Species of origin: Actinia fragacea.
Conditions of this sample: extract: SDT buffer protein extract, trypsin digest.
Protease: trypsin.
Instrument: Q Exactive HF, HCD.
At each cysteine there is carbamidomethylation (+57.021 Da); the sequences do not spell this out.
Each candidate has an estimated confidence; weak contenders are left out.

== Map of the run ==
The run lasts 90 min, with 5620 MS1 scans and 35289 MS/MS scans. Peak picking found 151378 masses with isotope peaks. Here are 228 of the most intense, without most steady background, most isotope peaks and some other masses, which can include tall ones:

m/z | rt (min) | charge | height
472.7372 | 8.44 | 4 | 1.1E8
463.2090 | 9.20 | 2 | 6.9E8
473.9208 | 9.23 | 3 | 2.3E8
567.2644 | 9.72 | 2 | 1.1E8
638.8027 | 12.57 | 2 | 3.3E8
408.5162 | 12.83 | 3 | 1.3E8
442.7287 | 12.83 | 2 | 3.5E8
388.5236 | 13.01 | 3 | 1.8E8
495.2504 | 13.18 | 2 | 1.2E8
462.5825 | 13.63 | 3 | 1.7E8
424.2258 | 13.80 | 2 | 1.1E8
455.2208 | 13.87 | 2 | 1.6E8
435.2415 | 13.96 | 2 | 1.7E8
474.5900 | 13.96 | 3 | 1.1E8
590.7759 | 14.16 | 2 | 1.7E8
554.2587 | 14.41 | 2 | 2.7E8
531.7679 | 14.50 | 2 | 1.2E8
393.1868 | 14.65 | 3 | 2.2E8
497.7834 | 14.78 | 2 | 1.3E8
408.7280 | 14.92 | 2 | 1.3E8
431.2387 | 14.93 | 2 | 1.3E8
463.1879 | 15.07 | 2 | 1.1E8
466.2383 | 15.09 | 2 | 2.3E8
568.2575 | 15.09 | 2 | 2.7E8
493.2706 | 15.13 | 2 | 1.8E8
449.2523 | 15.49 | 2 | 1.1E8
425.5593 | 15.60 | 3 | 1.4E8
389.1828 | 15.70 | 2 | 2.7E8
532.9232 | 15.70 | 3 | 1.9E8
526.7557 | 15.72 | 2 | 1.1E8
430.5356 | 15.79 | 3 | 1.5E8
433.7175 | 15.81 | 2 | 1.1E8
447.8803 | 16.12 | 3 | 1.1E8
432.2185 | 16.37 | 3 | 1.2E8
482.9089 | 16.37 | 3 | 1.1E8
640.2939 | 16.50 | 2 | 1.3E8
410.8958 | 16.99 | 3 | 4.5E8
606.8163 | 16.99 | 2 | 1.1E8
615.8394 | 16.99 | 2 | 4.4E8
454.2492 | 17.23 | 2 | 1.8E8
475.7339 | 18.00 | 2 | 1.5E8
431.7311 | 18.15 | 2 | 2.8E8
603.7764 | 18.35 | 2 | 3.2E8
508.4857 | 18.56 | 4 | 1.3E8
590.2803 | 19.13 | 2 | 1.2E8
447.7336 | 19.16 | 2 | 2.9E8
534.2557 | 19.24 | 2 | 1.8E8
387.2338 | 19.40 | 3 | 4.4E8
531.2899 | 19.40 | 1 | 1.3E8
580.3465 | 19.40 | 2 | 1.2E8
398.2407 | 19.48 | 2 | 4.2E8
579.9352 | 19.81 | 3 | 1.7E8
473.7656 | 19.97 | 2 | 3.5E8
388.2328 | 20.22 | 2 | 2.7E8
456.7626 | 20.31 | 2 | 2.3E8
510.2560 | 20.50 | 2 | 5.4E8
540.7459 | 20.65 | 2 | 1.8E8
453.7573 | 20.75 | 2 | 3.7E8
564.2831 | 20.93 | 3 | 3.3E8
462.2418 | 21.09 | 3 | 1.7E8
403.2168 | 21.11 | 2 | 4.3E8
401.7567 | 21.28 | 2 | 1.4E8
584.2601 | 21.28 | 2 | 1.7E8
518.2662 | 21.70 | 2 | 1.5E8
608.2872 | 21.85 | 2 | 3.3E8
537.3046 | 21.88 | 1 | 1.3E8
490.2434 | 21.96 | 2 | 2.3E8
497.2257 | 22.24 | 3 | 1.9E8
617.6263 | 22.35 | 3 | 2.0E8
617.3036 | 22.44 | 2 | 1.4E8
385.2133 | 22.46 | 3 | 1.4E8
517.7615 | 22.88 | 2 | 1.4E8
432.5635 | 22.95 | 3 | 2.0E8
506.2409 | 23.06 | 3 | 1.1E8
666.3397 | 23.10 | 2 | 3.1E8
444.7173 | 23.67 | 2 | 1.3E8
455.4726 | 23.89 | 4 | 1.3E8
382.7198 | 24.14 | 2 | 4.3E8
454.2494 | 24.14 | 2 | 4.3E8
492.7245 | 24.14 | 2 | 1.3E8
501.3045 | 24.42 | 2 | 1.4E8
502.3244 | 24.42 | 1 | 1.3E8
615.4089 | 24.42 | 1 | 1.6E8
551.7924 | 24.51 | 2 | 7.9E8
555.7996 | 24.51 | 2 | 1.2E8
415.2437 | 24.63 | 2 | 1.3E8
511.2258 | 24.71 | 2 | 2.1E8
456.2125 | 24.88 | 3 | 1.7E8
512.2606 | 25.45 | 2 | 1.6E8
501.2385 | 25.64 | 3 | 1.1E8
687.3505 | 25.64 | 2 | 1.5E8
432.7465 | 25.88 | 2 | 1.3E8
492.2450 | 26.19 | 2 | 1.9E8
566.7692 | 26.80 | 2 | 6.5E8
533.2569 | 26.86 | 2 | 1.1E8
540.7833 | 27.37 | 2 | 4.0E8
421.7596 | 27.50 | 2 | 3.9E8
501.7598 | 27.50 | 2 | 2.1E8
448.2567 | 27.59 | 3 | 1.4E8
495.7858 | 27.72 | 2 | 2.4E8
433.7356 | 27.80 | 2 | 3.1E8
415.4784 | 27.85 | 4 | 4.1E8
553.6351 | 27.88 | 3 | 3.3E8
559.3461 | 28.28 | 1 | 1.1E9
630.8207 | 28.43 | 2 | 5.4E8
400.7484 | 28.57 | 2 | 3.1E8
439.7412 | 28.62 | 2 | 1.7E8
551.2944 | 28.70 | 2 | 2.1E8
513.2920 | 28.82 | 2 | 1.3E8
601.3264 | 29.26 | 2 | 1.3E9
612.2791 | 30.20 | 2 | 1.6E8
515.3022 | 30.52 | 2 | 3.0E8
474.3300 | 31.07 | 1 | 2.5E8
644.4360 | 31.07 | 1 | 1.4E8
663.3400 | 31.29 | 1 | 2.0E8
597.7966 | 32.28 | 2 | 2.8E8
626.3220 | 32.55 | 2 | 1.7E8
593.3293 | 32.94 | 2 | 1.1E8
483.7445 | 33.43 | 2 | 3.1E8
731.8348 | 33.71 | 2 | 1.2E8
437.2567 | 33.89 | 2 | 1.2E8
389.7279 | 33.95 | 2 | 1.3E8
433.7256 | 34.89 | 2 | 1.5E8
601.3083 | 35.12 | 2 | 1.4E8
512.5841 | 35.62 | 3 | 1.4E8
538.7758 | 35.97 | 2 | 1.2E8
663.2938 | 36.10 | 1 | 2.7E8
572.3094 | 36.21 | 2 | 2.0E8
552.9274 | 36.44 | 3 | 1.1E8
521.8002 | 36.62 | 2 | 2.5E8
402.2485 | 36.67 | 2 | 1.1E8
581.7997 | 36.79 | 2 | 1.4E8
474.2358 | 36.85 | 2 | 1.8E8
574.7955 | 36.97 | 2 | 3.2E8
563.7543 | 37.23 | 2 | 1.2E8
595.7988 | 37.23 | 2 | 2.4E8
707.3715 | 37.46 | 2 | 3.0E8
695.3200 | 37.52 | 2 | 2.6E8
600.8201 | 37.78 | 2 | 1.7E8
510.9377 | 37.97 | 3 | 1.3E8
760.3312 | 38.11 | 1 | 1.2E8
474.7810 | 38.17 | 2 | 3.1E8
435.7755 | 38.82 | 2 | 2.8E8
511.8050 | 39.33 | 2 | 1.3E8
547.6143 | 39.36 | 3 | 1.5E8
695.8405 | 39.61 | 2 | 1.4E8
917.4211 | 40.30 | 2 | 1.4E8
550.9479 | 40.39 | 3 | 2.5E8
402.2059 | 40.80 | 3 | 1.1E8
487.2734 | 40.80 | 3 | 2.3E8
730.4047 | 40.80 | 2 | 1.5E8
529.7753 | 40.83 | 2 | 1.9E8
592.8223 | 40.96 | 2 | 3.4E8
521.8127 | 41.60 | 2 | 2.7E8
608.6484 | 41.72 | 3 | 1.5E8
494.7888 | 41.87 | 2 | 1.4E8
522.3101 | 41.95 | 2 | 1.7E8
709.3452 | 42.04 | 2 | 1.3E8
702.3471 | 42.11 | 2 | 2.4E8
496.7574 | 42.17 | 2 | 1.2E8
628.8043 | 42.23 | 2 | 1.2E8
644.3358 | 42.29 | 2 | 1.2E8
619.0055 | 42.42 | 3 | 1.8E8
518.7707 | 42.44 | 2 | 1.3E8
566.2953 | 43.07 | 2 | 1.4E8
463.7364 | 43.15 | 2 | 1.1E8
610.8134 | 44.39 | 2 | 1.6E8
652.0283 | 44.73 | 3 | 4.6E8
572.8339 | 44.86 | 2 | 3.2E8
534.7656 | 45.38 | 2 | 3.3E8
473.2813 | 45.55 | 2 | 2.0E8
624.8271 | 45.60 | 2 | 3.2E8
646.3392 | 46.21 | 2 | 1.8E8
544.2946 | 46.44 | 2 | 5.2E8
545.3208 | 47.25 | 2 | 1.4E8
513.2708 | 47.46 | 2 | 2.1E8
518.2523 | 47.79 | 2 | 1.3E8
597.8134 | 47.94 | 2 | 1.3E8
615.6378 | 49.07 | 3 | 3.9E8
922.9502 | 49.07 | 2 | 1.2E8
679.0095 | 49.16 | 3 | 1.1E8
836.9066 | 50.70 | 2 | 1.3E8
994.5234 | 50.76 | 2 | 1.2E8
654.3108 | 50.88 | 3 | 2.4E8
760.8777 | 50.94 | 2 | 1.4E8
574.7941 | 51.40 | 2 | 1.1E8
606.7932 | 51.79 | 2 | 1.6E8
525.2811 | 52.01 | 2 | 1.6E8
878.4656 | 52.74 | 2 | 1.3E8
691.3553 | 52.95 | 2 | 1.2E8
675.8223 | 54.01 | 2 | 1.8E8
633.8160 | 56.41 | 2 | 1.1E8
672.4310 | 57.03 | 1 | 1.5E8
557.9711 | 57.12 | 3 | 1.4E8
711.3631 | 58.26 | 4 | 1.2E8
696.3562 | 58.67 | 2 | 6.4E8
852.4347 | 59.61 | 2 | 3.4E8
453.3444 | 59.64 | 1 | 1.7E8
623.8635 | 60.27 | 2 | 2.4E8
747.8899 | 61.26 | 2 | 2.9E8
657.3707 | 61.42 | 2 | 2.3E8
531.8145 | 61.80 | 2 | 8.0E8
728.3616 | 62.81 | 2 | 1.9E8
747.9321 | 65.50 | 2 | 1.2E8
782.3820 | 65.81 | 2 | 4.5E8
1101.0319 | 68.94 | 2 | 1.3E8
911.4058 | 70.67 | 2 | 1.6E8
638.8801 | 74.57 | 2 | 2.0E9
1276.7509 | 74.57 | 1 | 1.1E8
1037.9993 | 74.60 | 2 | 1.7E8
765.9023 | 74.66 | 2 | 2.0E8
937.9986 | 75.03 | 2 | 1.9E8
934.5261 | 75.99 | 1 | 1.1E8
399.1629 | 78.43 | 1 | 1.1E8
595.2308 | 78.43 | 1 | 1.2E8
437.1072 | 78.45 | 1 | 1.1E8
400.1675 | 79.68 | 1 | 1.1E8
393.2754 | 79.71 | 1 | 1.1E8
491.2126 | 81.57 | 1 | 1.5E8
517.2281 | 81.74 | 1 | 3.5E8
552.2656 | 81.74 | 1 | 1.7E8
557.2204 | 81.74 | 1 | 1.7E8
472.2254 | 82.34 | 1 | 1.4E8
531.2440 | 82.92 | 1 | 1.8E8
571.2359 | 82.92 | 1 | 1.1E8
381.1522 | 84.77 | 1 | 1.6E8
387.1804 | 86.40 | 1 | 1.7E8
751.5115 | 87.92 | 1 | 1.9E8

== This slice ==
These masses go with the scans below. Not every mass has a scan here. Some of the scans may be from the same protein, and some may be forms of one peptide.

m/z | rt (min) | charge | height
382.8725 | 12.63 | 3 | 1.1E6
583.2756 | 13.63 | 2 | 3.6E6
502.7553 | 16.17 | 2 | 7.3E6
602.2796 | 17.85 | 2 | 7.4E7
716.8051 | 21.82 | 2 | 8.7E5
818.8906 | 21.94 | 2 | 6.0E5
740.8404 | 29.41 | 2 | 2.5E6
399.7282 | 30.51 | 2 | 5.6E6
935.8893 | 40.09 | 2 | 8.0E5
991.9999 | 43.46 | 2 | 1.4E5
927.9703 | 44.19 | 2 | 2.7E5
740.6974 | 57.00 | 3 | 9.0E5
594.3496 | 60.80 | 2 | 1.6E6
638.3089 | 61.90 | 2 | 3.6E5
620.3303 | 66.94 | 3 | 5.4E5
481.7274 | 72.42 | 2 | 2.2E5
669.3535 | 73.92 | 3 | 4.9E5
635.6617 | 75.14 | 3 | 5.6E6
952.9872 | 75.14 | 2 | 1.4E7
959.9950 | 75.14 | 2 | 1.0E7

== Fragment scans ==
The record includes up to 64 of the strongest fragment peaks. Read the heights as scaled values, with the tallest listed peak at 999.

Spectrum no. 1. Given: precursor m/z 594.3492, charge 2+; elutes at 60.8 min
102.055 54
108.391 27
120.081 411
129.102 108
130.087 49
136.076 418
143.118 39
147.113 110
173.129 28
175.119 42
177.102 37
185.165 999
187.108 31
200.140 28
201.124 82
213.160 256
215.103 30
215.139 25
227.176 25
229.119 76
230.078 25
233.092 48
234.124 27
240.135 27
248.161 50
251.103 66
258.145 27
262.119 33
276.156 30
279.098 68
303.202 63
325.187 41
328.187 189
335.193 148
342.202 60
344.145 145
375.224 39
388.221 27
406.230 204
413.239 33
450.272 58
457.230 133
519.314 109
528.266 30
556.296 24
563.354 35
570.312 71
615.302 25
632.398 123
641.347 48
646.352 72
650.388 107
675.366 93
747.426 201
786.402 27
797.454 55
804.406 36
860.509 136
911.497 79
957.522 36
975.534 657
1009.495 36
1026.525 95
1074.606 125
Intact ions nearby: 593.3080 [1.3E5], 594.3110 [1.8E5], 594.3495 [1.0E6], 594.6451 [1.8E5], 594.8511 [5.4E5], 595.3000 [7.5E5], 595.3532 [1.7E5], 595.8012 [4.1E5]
Ion assignments: 147.113 (y1), 248.161 (y2), 335.193 (y3), 406.230 (y4), 519.314 (y5), 632.398 (y6), 747.426 (y7), 860.509 (y8), 975.534 (y9), 1074.606 (y10), 213.160 (b2), 328.187 (b3), 556.296 (b5), 129.102 (y1-H2O), 130.087 (y1-NH3), 388.221 (y4-H2O), 957.522 (y9-H2O), 185.165 (a2), 187.108 (internal-VD-CO), 201.124 (internal-DL-CO), 215.103 (internal-VD), 227.176 (internal-LL), 229.119 (internal-DL), 342.202 (internal-LDL), 344.145 (internal-DLD), 413.239 (internal-DLLA), 457.230 (internal-DLDL)
Top candidate: LVDLDLLASTK
Posterior probability: 0.99
Protein: Epsin-2-like (LOC116299297, A0A6P8ICZ3, Actinia tenebrosa)

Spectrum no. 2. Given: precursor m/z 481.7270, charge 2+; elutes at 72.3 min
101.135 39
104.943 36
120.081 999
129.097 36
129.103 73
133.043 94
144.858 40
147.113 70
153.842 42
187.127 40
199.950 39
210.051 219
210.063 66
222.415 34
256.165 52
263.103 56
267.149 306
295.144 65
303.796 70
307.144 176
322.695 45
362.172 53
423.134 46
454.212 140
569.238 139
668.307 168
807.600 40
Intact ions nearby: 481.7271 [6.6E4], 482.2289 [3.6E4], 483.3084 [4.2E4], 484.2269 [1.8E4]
Ion assignments: 147.113 (y1), 307.144 (y2), 454.212 (y3), 569.238 (y4), 668.307 (y5), 295.144 (b2), 129.103 (y1-H2O), 267.149 (a2), 263.103 (internal-DF), 362.172 (internal-FVD), 423.134 (internal-DFC), 120.081 (immonium F), 133.043 (immonium C(cam))
Top candidate: FFVDFCK
Posterior probability: 0.99
Protein: Uncharacterized protein LOC116296194 (LOC116296194, A0A6P8HUF2, Actinia tenebrosa)

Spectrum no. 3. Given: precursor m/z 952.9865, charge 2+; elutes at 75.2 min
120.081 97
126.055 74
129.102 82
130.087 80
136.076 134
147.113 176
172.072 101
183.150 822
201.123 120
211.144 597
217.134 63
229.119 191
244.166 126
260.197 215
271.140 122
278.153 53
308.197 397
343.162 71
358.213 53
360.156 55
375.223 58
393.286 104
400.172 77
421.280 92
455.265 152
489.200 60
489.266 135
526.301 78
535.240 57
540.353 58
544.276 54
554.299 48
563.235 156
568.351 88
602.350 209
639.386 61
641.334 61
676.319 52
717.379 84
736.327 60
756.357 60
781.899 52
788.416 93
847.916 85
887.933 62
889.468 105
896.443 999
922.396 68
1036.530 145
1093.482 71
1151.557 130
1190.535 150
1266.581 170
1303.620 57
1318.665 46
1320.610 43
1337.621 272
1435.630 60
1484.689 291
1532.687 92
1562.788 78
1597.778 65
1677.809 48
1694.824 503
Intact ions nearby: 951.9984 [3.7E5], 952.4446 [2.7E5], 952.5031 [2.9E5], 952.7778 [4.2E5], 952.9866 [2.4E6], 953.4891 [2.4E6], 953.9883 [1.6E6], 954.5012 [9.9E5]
Ion assignments: 147.113 (y1), 260.197 (y2), 375.223 (y3), 489.266 (y4), 602.350 (y5), 717.379 (y6), 788.416 (y7), 889.468 (y8), 1036.530 (y9), 1151.557 (y10), 1266.581 (y11), 1337.621 (y12), 1484.689 (y13), 1597.778 (y14), 1694.824 (y15), 847.916 (y15^2), 896.443 (y16^2), 211.144 (b2), 308.197 (b3), 421.280 (b4), 568.351 (b5), 639.386 (b6), 1303.620 (b12), 129.102 (y1-H2O), 130.087 (y1-NH3), 1677.809 (y15-NH3), 887.933 (y16-NH3^2), 183.150 (a2), 393.286 (a4), 540.353 (a5), 201.123 (internal-DI-CO), 229.119 (internal-DI), 343.162 (internal-DIN), 358.213 (internal-PIF), 455.265 (internal-PPIF), 526.301 (internal-PPIFA), 544.276 (internal-PIFAD), 120.081 (immonium F)
Top candidate: LPPIFADDFTADINDIK
Posterior probability: 0.99
Protein: Uncharacterized protein LOC116297541 (LOC116297541, A0A6P8I287, Actinia tenebrosa)

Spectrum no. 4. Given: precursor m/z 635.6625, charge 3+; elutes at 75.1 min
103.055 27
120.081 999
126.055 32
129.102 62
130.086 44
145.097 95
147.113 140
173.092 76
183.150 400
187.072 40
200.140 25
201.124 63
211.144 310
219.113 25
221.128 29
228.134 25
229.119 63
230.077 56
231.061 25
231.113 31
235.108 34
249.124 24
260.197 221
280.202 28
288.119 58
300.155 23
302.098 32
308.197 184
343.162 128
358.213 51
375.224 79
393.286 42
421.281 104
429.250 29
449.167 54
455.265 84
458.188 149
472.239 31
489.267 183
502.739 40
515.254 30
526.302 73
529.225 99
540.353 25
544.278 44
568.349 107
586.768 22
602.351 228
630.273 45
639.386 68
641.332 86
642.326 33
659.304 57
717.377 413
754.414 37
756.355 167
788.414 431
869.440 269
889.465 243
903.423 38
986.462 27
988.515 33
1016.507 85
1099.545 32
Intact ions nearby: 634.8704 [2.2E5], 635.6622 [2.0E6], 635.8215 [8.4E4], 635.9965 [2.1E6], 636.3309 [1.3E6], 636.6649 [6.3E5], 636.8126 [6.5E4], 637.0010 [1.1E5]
The same neutral mass as scan 3, at another charge and at about the same time. Shared peaks include that scan's y1, y2, y3, y4, y5, y6, y7 and y8.
Ion assignments: 147.113 (y1), 260.197 (y2), 375.224 (y3), 489.267 (y4), 602.351 (y5), 717.377 (y6), 788.414 (y7), 889.465 (y8), 211.144 (b2), 308.197 (b3), 421.281 (b4), 568.349 (b5), 639.386 (b6), 754.414 (b7), 869.440 (b8), 1016.507 (b9), 129.102 (y1-H2O), 130.086 (y1-NH3), 472.239 (y4-NH3), 1099.545 (b10-H2O), 183.150 (a2), 280.202 (a3), 393.286 (a4), 540.353 (a5), 988.515 (a9), 145.097 (internal-TA-CO), 173.092 (internal-TA), 187.072 (internal-AD), 200.140 (internal-IN-CO), 201.124 (internal-DI-CO), 219.113 (internal-FA), 221.128 (internal-FT-CO), 228.134 (internal-IN), 229.119 (internal-DI), 230.077 (internal-ND), 231.061 (internal-DD), 231.113 (internal-FT-H2O), 249.124 (internal-FT), 288.119 (internal-TAD), 300.155 (internal-ADI), 302.098 (internal-ADD), 343.162 (internal-DIN), 358.213 (internal-PIF), 429.250 (internal-PIFA), 449.167 (internal-FADD), 455.265 (internal-PPIF), 458.188 (internal-DIND), 526.302 (internal-PPIFA), 544.278 (internal-PIFAD), 641.332 (internal-PPIFAD), 659.304 (internal-PIFADD), 120.081 (immonium F)
Top candidate: LPPIFADDFTADINDIK
Posterior probability: 0.99
Protein: Uncharacterized protein LOC116297541 (LOC116297541, A0A6P8I287, Actinia tenebrosa)

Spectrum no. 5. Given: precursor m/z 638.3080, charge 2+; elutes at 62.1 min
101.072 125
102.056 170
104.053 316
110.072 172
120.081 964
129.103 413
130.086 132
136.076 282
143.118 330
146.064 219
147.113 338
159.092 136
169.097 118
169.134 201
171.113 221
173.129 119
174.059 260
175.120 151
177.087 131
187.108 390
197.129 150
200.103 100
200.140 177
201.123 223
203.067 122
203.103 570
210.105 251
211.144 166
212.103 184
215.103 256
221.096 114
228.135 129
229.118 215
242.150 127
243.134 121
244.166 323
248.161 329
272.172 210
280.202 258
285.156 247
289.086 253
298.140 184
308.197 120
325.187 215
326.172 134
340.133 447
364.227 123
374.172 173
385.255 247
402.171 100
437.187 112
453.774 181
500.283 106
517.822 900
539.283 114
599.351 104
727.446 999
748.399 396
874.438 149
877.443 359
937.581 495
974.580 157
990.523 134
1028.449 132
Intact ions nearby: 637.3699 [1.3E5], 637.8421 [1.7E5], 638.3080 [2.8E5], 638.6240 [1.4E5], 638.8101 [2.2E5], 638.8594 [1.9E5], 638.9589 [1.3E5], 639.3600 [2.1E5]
Ion assignments: 147.113 (y1), 248.161 (y2), 874.438 (y7), 174.059 (b1), 289.086 (b2), 402.171 (b3), 1028.449 (b8), 129.103 (y1-H2O), 130.086 (y1-NH3), 146.064 (a1), 374.172 (a3), 104.053 (immonium M), 110.072 (immonium H), 120.081 (immonium F)
Top candidate: [+42.0106]-MDLNLHFDTK
Posterior probability: 0.99
Protein: Glutathione synthetase (LOC116301868, A0A6P8IJH5, Actinia tenebrosa)

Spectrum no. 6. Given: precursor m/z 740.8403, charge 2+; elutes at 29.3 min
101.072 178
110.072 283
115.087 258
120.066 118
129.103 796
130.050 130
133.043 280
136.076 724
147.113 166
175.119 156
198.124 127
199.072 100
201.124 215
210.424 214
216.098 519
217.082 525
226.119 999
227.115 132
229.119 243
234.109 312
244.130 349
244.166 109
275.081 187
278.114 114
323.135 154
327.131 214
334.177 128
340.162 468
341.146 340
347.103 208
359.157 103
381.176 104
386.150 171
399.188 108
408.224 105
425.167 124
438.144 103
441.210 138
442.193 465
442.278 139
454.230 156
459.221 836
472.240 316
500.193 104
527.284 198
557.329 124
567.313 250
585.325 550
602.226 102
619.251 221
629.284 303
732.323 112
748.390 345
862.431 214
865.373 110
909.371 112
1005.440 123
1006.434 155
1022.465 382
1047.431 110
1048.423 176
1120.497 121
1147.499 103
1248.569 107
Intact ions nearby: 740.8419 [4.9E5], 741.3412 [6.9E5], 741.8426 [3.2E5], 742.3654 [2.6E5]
Ion assignments: 120.066 (y1), 234.109 (y2), 459.221 (y4), 619.251 (y5), 229.119 (b2), 472.240 (b4), 585.325 (b5), 748.390 (b6), 862.431 (b7), 1022.465 (b8), 216.098 (y2-H2O), 217.082 (y2-NH3), 441.210 (y4-H2O), 442.193 (y4-NH3), 602.226 (y5-NH3), 454.230 (b4-H2O), 567.313 (b5-H2O), 1005.440 (b8-NH3), 201.124 (a2), 557.329 (a5), 732.323 (precursor-NH3^2), 198.124 (internal-PQ-CO), 226.119 (internal-PQ), 244.130 (internal-DK), 275.081 (internal-NC), 278.114 (internal-YN), 340.162 (internal-PQN), 359.157 (internal-DDK), 386.150 (internal-CPQ), 438.144 (internal-YNC), 500.193 (internal-NCPQ), 101.072 (immonium Q), 133.043 (immonium C(cam)), 136.076 (immonium Y)
Top candidate: IDDKLYNCPQNT
Posterior probability: 0.99
Protein: Uncharacterized protein LOC116297541 (LOC116297541, A0A6P8I287, Actinia tenebrosa)

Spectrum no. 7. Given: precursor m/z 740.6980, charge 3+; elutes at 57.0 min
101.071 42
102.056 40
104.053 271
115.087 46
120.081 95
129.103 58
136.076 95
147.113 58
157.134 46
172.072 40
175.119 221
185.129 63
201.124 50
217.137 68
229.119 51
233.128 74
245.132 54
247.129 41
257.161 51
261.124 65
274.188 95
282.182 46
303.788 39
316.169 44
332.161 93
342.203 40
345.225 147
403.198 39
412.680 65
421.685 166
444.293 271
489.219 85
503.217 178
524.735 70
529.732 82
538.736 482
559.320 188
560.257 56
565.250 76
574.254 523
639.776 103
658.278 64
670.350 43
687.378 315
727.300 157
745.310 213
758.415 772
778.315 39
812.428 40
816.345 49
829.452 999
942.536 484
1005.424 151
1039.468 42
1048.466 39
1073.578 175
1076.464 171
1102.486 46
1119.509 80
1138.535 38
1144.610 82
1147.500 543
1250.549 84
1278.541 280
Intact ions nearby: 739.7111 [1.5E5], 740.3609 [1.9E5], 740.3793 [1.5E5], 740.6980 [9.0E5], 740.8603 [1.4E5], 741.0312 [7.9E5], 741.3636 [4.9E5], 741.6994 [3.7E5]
Ion assignments: 175.119 (y1), 274.188 (y2), 345.225 (y3), 444.293 (y4), 559.320 (y5), 687.378 (y6), 758.415 (y7), 829.452 (y8), 942.536 (y9), 1073.578 (y10), 1144.610 (y11), 658.278 (b6), 745.310 (b7), 421.685 (b8^2), 1005.424 (b9), 503.217 (b9^2), 1076.464 (b10), 538.736 (b10^2), 1147.500 (b11), 574.254 (b11^2), 1278.541 (b12), 639.776 (b12^2), 257.161 (y2-NH3), 670.350 (y6-NH3), 812.428 (y8-NH3), 727.300 (b7-H2O), 412.680 (b8-H2O^2), 529.732 (b10-H2O^2), 565.250 (b11-H2O^2), 1048.466 (a10), 1119.509 (a11), 1250.549 (a12), 157.134 (internal-LA-CO), 185.129 (internal-LA), 217.137 (internal-ML-CO), 233.128 (internal-PY-CO), 245.132 (internal-ML), 261.124 (internal-PY), 316.169 (internal-AML), 332.161 (internal-PYA), 403.198 (internal-PYAA), 101.071 (immonium Q), 102.056 (immonium E), 104.053 (immonium M), 136.076 (immonium Y)
Top candidate: ADRDEASPYAAMLAAQDVAVR
Posterior probability: 0.99
Protein: 40S ribosomal protein S14 (LOC116290846, A0A6P8HDQ6, Actinia tenebrosa)

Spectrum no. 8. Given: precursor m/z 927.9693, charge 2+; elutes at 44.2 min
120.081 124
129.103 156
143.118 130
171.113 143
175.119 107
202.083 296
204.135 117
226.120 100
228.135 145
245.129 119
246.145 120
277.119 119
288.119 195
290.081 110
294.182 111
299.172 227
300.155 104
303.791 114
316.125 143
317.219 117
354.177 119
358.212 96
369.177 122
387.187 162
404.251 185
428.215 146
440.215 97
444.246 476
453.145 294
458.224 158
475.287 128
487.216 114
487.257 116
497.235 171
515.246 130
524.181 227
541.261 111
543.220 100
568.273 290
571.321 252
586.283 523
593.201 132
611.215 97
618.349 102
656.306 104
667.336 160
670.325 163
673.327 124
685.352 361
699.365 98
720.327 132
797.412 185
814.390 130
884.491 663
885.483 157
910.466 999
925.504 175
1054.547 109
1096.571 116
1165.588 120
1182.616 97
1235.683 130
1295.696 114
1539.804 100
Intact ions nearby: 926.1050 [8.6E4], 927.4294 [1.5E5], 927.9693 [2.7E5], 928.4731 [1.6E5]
Ion assignments: 246.145 (y2), 444.246 (y4), 797.412 (y7), 925.504 (y8), 1054.547 (y9), 1182.616 (y10), 1295.696 (y11), 1539.804 (y13), 202.083 (b2), 316.125 (b3), 673.327 (b6), 228.135 (y2-H2O), 1165.588 (y10-NH3), 543.220 (b5-NH3), 656.306 (b6-NH3), 354.177 (internal-PQQ), 358.212 (internal-PFL), 120.081 (immonium F)
Top candidate: SNNPFLQEKPQQPTLN
Posterior probability: 0.99
Protein: Epsin-2-like (LOC116299297, A0A6P8ICZ3, Actinia tenebrosa)

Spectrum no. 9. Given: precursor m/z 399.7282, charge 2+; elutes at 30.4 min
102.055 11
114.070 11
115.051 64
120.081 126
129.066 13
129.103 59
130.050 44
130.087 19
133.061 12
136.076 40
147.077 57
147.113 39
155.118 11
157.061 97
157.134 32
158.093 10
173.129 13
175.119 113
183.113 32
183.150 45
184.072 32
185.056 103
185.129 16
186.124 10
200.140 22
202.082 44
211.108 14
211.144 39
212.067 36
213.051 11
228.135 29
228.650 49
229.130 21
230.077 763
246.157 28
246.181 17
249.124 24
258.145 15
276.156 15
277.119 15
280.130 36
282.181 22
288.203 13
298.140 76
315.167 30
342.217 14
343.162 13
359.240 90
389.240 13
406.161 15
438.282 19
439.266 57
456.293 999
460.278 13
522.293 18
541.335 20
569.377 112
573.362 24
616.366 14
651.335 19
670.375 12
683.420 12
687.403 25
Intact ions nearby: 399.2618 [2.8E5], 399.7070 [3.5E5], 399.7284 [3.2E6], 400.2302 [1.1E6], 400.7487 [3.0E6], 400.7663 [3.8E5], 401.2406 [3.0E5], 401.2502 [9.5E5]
Ion assignments: 175.119 (y1), 246.157 (y2), 359.240 (y3), 456.293 (y4), 228.650 (y4^2), 343.162 (b3), 158.093 (y1-NH3), 229.130 (y2-NH3), 342.217 (y3-NH3), 438.282 (y4-H2O), 439.266 (y4-NH3), 315.167 (a3), 282.181 (internal-PLA)
Top candidate: QDVPLAR
Posterior probability: 0.95
Protein: Uncharacterized protein LOC116304858 (LOC116304858, A0A6P8IX27, Actinia tenebrosa)

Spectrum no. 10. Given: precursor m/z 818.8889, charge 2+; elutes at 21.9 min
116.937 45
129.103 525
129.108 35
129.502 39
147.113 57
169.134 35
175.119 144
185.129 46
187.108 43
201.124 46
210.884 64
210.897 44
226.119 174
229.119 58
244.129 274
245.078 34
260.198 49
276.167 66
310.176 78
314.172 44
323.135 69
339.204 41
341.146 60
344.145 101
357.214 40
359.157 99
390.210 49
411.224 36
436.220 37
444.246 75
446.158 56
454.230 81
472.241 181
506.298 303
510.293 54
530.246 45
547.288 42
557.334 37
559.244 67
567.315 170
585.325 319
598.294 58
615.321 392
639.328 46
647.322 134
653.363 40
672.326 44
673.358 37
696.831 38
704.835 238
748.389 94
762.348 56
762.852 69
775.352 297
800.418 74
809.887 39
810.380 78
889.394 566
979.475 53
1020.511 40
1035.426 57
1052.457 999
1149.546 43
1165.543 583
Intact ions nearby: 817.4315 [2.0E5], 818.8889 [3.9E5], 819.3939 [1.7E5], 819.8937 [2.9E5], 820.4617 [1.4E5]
Relative to scan 6, the neutral mass is about 156.10 Da heavier. The peaks in common include that scan's b2, b4, b5 and b6. Moved by the same mass: that scan's y1 to 276.167 (y2 here), y2 to 390.210 (y3 here), y4 to 615.321 (y5 here), y5 to 775.352 (y6 here).
Ion assignments: 175.119 (y1), 276.167 (y2), 390.210 (y3), 615.321 (y5), 775.352 (y6), 889.394 (y7), 1052.457 (y8), 1165.543 (y9), 647.322 (y10^2), 704.835 (y11^2), 762.348 (y12^2), 229.119 (b2), 344.145 (b3), 472.241 (b4), 585.325 (b5), 748.389 (b6), 598.294 (y5-NH3), 1035.426 (y8-NH3), 454.230 (b4-H2O), 567.315 (b5-H2O), 201.124 (a2), 444.246 (a4), 557.334 (a5), 809.887 (precursor-H2O^2), 810.380 (precursor-NH3^2), 226.119 (internal-PQ), 244.129 (internal-DK), 357.214 (internal-DKL), 359.157 (internal-DDK), 762.852 (y12^2 13C)
Top candidate: IDDKLYNCPQNTR
Posterior probability: 0.90
Protein: Uncharacterized protein LOC116297541 (LOC116297541, A0A6P8I287, Actinia tenebrosa)

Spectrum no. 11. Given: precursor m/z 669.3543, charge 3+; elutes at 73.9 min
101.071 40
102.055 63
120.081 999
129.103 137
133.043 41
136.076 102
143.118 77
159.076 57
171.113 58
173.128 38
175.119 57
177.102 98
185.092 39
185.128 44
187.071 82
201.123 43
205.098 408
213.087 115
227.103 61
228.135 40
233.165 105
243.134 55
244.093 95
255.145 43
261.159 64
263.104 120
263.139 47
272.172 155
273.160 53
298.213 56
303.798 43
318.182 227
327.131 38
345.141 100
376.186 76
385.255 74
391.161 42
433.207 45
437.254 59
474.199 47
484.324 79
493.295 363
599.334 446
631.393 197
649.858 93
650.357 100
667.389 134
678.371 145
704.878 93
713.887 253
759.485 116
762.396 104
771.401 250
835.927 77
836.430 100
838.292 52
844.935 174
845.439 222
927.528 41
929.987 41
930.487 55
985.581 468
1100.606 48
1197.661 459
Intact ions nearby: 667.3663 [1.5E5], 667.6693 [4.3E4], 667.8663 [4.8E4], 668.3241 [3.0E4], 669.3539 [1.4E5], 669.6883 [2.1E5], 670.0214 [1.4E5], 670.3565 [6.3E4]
Ion assignments: 175.119 (y1), 272.172 (y2), 385.255 (y3), 484.324 (y4), 631.393 (y5), 759.485 (y6), 985.581 (y8), 493.295 (y8^2), 1100.606 (y9), 1197.661 (y10), 599.334 (y10^2), 649.858 (y11^2), 678.371 (y12^2), 713.887 (y13^2), 771.401 (y14^2), 844.935 (y15^2), 929.987 (y17^2), 205.098 (b2), 318.182 (b3), 255.145 (y2-NH3), 704.878 (y13-H2O^2), 762.396 (y14-H2O^2), 835.927 (y15-H2O^2), 177.102 (a2), 143.118 (internal-GL-CO), 159.076 (internal-GT), 171.113 (internal-GL), 185.092 (internal-PD-CO), 187.071 (internal-DA), 213.087 (internal-PD), 227.103 (internal-PE), 233.165 (internal-LF-CO), 244.093 (internal-DAG), 261.159 (internal-LF), 263.104 (internal-FD), 345.141 (internal-DAGT), 376.186 (internal-LFD), 391.161 (internal-FDAG), 433.207 (internal-GLFD), 102.055 (immonium E), 120.081 (immonium F), 650.357 (y11^2 13C), 836.430 (y15-H2O^2 13C), 845.439 (y15^2 13C), 930.487 (y17^2 13C)
Top candidate: FGLFDAGTPDPEKFVLPR
Posterior probability: 0.99
Protein: Uncharacterized protein LOC116297541 (LOC116297541, A0A6P8I287, Actinia tenebrosa)

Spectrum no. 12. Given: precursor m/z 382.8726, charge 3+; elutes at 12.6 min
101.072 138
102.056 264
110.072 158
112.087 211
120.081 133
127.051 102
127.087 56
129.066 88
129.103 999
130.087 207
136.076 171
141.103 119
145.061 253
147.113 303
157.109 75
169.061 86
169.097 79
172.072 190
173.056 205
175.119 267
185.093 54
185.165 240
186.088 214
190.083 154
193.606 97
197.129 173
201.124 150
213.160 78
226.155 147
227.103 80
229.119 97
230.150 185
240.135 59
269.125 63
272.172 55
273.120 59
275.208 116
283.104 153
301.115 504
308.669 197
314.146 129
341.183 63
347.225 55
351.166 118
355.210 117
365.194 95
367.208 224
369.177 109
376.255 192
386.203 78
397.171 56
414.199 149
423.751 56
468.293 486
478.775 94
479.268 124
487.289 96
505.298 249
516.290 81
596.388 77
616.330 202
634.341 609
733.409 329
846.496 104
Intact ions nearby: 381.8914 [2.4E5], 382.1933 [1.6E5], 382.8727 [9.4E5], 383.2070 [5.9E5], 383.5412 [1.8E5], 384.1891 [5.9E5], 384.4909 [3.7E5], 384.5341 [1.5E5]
Ion assignments: 147.113 (y1), 634.341 (y5), 733.409 (y6), 367.208 (y6^2), 846.496 (y7), 423.751 (y7^2), 301.115 (b3), 414.199 (b4), 129.103 (y1-H2O), 130.087 (y1-NH3), 230.150 (y2-CH4SO), 616.330 (y5-H2O), 308.669 (y5-H2O^2), 283.104 (b3-H2O), 397.171 (b4-NH3), 102.056 (a1), 273.120 (a3), 112.087 (immonium R-NH3)
Top candidate: ENGIVPSRM[+15.9949]K
Posterior probability: 0.30
Lower-ranked matches: anything else (confidence 0.70)
Protein: Disks large homolog 5-like (LOC116298492, A0A6P8I660, Actinia tenebrosa), if the peptide is right

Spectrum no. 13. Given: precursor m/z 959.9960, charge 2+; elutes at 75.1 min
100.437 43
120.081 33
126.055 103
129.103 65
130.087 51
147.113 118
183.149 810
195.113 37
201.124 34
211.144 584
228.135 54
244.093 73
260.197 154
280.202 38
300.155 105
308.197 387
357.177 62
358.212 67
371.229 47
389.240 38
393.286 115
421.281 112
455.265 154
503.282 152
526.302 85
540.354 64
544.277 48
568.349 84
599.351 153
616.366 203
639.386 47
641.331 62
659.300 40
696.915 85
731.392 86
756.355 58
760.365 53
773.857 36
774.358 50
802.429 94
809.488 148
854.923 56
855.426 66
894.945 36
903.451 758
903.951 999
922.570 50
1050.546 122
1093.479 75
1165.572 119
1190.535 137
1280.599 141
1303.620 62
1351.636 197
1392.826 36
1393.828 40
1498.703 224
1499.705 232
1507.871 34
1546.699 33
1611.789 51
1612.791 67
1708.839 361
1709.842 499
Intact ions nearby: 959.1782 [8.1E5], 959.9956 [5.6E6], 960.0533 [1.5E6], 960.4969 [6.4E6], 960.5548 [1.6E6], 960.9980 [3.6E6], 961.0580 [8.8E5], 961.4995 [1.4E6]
Ion assignments: no ion series assigned
Top candidate: not identified

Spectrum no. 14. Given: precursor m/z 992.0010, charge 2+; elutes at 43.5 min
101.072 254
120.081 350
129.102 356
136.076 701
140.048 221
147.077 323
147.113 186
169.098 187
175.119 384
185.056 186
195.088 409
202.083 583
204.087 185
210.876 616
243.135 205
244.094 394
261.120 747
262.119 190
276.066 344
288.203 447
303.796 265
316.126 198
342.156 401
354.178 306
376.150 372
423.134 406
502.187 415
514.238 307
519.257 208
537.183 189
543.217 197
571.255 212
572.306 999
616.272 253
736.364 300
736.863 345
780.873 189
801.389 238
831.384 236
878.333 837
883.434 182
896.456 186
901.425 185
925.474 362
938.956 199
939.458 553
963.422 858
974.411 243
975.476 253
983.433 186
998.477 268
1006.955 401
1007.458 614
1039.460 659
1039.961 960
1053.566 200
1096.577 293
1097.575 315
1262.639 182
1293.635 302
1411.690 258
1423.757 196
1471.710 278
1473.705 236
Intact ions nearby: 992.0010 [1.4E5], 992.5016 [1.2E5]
Relative to scan 8, the neutral mass is about 128.06 Da heavier. Recurring here: scan 8's b2 and b3. Moved by the same mass: that scan's b6 to 801.389 (b7 here), y4 to 572.306 (y5 here), y7 to 925.474 (y8 here), y8 to 1053.566 (y9 here), y11 to 1423.757 (y12 here).
Ion assignments: 147.077 (y1), 261.120 (y2), 572.306 (y5), 925.474 (y8), 1053.566 (y9), 1423.757 (y12), 202.083 (b2), 316.126 (b3), 801.389 (b7), 1411.690 (b12), 244.094 (y2-NH3), 1293.635 (y11-NH3), 185.056 (b2-NH3), 543.217 (b5-NH3), 354.178 (internal-PQQ), 101.072 (immonium Q), 120.081 (immonium F)
Top candidate: SNNPFLQEKPQQPTLNQ
Posterior probability: 0.99
Protein: Epsin-2-like (LOC116299297, A0A6P8ICZ3, Actinia tenebrosa)

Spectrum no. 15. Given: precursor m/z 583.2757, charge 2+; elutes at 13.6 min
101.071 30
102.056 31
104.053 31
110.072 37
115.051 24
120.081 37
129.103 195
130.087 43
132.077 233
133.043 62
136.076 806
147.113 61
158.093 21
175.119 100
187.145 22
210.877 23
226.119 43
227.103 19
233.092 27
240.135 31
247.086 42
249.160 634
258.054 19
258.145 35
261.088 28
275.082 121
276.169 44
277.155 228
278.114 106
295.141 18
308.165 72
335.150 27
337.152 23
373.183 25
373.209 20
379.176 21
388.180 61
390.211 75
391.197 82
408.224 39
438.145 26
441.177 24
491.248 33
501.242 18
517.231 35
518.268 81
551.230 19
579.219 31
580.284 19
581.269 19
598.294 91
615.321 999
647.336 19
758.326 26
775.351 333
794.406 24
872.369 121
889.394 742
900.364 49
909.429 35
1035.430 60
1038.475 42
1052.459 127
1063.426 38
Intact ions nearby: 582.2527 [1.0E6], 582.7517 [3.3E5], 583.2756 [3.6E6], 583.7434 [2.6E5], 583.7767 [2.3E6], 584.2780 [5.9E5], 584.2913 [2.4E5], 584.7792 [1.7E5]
Compared with scan 10, this peptide measures about 471.23 Da lighter. Shared peaks include that scan's y1, y2, y3, y5, y6, y7 and y8. Moved by the same mass: scan 10's b6 to 277.155 (b2 here).
Ion assignments: 175.119 (y1), 276.169 (y2), 390.211 (y3), 518.268 (y4), 615.321 (y5), 308.165 (y5^2), 775.351 (y6), 388.180 (y6^2), 889.394 (y7), 1052.459 (y8), 277.155 (b2), 391.197 (b3), 551.230 (b4), 158.093 (y1-NH3), 501.242 (y4-NH3), 598.294 (y5-NH3), 379.176 (y6-H2O^2), 1035.430 (y8-NH3), 373.183 (b3-H2O), 758.326 (b6-H2O), 872.369 (b7-H2O), 249.160 (a2), 226.119 (internal-PQ), 247.086 (internal-NC-CO), 275.082 (internal-NC), 278.114 (internal-YN), 438.145 (internal-YNC), 101.071 (immonium Q), 133.043 (immonium C(cam)), 136.076 (immonium Y)
Top candidate: LYNCPQNTR
Posterior probability: 0.99
Protein: Uncharacterized protein LOC116297541 (LOC116297541, A0A6P8I287, Actinia tenebrosa)

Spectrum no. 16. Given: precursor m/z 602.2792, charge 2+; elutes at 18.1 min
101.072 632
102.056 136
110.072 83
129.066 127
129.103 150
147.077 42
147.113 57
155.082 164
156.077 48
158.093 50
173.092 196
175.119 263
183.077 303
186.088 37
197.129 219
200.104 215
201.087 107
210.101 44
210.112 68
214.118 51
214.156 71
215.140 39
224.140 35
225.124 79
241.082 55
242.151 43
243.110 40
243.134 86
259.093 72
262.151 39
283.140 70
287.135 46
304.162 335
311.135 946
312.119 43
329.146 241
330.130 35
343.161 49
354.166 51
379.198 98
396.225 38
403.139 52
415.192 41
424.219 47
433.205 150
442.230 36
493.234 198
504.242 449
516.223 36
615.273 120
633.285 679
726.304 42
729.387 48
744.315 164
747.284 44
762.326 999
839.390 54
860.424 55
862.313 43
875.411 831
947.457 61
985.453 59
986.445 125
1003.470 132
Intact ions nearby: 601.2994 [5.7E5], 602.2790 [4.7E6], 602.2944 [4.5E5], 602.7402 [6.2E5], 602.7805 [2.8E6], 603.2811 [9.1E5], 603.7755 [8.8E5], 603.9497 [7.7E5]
Ion assignments: 175.119 (y1), 304.162 (y2), 433.205 (y3), 762.326 (y6), 875.411 (y7), 1003.470 (y8), 201.087 (b2), 329.146 (b3), 442.230 (b4), 158.093 (y1-NH3), 287.135 (y2-NH3), 415.192 (y3-H2O), 744.315 (y6-H2O), 985.453 (y8-H2O), 986.445 (y8-NH3), 493.234 (y8-H2O^2), 183.077 (b2-H2O), 311.135 (b3-H2O), 312.119 (b3-NH3), 424.219 (b4-H2O), 102.056 (a1), 173.092 (a2), 200.104 (internal-AQ), 214.156 (internal-QI-CO), 241.082 (internal-EE-H2O), 242.151 (internal-QI), 259.093 (internal-EE), 330.130 (internal-DDV), 101.072 (immonium Q)
Top candidate: EAQIDDVEER
Posterior probability: 0.75
Lower-ranked matches: anything else (confidence 0.25)

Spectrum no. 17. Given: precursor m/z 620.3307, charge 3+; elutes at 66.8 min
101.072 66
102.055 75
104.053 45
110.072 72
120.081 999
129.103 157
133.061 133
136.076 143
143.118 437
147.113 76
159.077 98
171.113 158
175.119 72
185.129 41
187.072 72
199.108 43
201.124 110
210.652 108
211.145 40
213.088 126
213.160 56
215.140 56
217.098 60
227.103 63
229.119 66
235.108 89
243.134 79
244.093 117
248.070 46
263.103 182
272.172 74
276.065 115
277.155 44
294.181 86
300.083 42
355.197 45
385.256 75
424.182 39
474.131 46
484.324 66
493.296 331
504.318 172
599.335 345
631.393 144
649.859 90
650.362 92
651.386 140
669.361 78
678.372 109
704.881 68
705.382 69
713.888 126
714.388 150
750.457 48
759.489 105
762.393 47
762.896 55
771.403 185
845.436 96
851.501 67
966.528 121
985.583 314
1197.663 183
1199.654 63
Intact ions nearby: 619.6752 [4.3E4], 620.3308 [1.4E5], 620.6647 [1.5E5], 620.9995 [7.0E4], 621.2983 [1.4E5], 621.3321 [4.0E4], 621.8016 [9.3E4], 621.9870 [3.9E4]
Against scan 11, the neutral mass is about 147.07 Da lighter. Recurring here: that scan's y8, y8^2, y10, y10^2, y11^2, y12^2, y13^2 and y14^2. Shifted by that mass: scan 11's b3 to 171.113 (b2 here).
Ion assignments: 175.119 (y1), 272.172 (y2), 385.256 (y3), 484.324 (y4), 631.393 (y5), 759.489 (y6), 985.583 (y8), 493.296 (y8^2), 1197.663 (y10), 599.335 (y10^2), 649.859 (y11^2), 678.372 (y12^2), 713.888 (y13^2), 771.403 (y14^2), 171.113 (b2), 669.361 (y12-H2O^2), 704.881 (y13-H2O^2), 705.382 (y13-NH3^2), 762.393 (y14-H2O^2), 762.896 (y14-NH3^2), 143.118 (a2), 159.077 (internal-GT), 187.072 (internal-DA), 199.108 (internal-TP), 211.145 (internal-LP), 213.088 (internal-PD), 213.160 (internal-VL), 227.103 (internal-PE), 235.108 (internal-FD-CO), 244.093 (internal-DAG), 263.103 (internal-FD), 355.197 (internal-PEK), 102.055 (immonium E), 120.081 (immonium F), 650.362 (y11^2 13C), 714.388 (y13^2 13C)
Top candidate: GLFDAGTPDPEKFVLPR
Posterior probability: 0.99
Protein: Uncharacterized protein LOC116297541 (LOC116297541, A0A6P8I287, Actinia tenebrosa)

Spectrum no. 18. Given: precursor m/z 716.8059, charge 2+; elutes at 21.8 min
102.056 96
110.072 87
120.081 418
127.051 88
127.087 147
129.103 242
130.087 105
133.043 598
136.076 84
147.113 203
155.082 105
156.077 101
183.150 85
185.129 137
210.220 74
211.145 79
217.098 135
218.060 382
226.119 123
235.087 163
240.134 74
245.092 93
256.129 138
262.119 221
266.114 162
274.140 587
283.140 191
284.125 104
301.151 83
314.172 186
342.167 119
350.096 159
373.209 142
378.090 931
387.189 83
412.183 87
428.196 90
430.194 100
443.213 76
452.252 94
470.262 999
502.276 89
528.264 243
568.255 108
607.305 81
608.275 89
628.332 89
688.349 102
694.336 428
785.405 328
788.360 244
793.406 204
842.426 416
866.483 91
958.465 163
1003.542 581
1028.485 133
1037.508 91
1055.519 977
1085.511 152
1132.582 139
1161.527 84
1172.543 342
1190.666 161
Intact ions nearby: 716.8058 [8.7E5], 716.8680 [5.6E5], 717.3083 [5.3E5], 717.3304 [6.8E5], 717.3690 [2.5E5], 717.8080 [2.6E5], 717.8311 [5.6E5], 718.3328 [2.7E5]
Ion assignments: 147.113 (y1), 373.209 (y3), 470.262 (y4), 628.332 (y6), 788.360 (y7), 958.465 (y9), 1055.519 (y10), 528.264 (y10^2), 608.275 (y11^2), 218.060 (b2), 378.090 (b3), 129.103 (y1-H2O), 130.087 (y1-NH3), 452.252 (y4-H2O), 1037.508 (y10-H2O), 133.043 (a1), 350.096 (a3), 127.087 (internal-PG-CO), 155.082 (internal-PG), 256.129 (internal-GTP), 428.196 (internal-CPGL), 102.056 (immonium E)
Top candidate: CGCPGLCGTPPEK
Posterior probability: 0.99
Protein: Uncharacterized protein LOC116288635 (LOC116288635, A0A6P8H4P1, Actinia tenebrosa)

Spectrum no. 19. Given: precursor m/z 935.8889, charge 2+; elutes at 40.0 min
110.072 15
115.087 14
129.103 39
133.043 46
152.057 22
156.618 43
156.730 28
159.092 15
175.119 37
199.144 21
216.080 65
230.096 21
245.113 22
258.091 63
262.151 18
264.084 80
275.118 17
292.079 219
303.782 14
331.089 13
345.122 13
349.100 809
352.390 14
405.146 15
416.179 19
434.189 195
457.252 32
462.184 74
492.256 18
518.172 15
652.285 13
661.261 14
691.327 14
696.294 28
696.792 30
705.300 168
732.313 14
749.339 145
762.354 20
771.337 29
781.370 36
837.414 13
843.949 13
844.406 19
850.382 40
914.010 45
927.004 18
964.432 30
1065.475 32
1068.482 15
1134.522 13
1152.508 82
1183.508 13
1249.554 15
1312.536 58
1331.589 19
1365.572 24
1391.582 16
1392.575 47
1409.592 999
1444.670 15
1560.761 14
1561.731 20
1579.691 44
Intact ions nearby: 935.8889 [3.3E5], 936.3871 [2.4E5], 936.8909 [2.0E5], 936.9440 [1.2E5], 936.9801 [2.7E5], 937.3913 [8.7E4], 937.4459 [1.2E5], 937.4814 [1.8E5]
Ion assignments: 175.119 (y1), 492.256 (y4), 652.285 (y5), 749.339 (y6), 850.382 (y7), 964.432 (y8), 1065.475 (y9), 1152.508 (y10), 1312.536 (y11), 1409.592 (y12), 705.300 (y12^2), 1579.691 (y14), 292.079 (b2), 349.100 (b3), 462.184 (b4), 732.313 (y6-NH3), 1391.582 (y12-H2O), 1392.575 (y12-NH3), 696.294 (y12-H2O^2), 696.792 (y12-NH3^2), 331.089 (b3-H2O), 133.043 (a1), 264.084 (a2), 434.189 (a4), 230.096 (internal-PC-CO), 258.091 (internal-PC), 345.122 (internal-PCS), 661.261 (internal-PCSTNT)
Top candidate: CMGIPCSTNTPCGPYR
Posterior probability: 0.99
Protein: Uncharacterized protein LOC116297541 (LOC116297541, A0A6P8I287, Actinia tenebrosa)

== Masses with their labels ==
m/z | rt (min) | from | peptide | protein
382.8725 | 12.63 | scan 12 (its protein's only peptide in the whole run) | ENGIVPSRM[+15.9949]K (only a guess) | Disks large homolog 5-like (A0A6P8I660), if the peptide is right (rests on one peptide)
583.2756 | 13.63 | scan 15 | LYNCPQNTR | Uncharacterized protein LOC116297541 (A0A6P8I287)
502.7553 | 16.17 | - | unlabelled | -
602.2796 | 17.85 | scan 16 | EAQIDDVEER (uncertain) | -
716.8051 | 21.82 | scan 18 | CGCPGLCGTPPEK | Uncharacterized protein LOC116288635 (A0A6P8H4P1)
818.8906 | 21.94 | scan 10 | IDDKLYNCPQNTR | Uncharacterized protein LOC116297541 (A0A6P8I287)
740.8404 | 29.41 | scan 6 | IDDKLYNCPQNT | Uncharacterized protein LOC116297541 (A0A6P8I287)
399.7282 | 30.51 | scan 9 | QDVPLAR | Uncharacterized protein LOC116304858 (A0A6P8IX27)
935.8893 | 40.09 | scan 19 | CMGIPCSTNTPCGPYR | Uncharacterized protein LOC116297541 (A0A6P8I287)
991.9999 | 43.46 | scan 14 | SNNPFLQEKPQQPTLNQ | Epsin-2-like (A0A6P8ICZ3)
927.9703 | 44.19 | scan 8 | SNNPFLQEKPQQPTLN | Epsin-2-like (A0A6P8ICZ3)
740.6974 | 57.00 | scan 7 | ADRDEASPYAAMLAAQDVAVR | 40S ribosomal protein S14 (A0A6P8HDQ6)
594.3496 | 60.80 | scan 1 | LVDLDLLASTK | Epsin-2-like (A0A6P8ICZ3)
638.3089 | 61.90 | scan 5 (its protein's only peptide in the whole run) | [+42.0106]-MDLNLHFDTK | Glutathione synthetase (A0A6P8IJH5) (rests on one peptide)
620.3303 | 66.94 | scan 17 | GLFDAGTPDPEKFVLPR | Uncharacterized protein LOC116297541 (A0A6P8I287)
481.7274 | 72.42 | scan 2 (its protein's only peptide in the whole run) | FFVDFCK | Uncharacterized protein LOC116296194 (A0A6P8HUF2) (rests on one peptide)
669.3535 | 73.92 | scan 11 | FGLFDAGTPDPEKFVLPR | Uncharacterized protein LOC116297541 (A0A6P8I287)
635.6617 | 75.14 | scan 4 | LPPIFADDFTADINDIK | Uncharacterized protein LOC116297541 (A0A6P8I287)
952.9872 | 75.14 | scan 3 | LPPIFADDFTADINDIK | Uncharacterized protein LOC116297541 (A0A6P8I287)
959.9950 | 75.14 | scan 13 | unlabelled | -

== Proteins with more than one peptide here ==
- Scans 1, 8 and 14: 3 peptides of Epsin-2-like (LOC116299297, A0A6P8ICZ3, Actinia tenebrosa). These scans cover residues 444-454 and 472-488 of its 536 residues.
- Scans 3, 4, 6, 10, 11, 15, 17 and 19: 7 peptides of Uncharacterized protein LOC116297541 (LOC116297541, A0A6P8I287, Actinia tenebrosa). These scans cover residues 53-65, 68-100 and 246-263 of its 287 residues.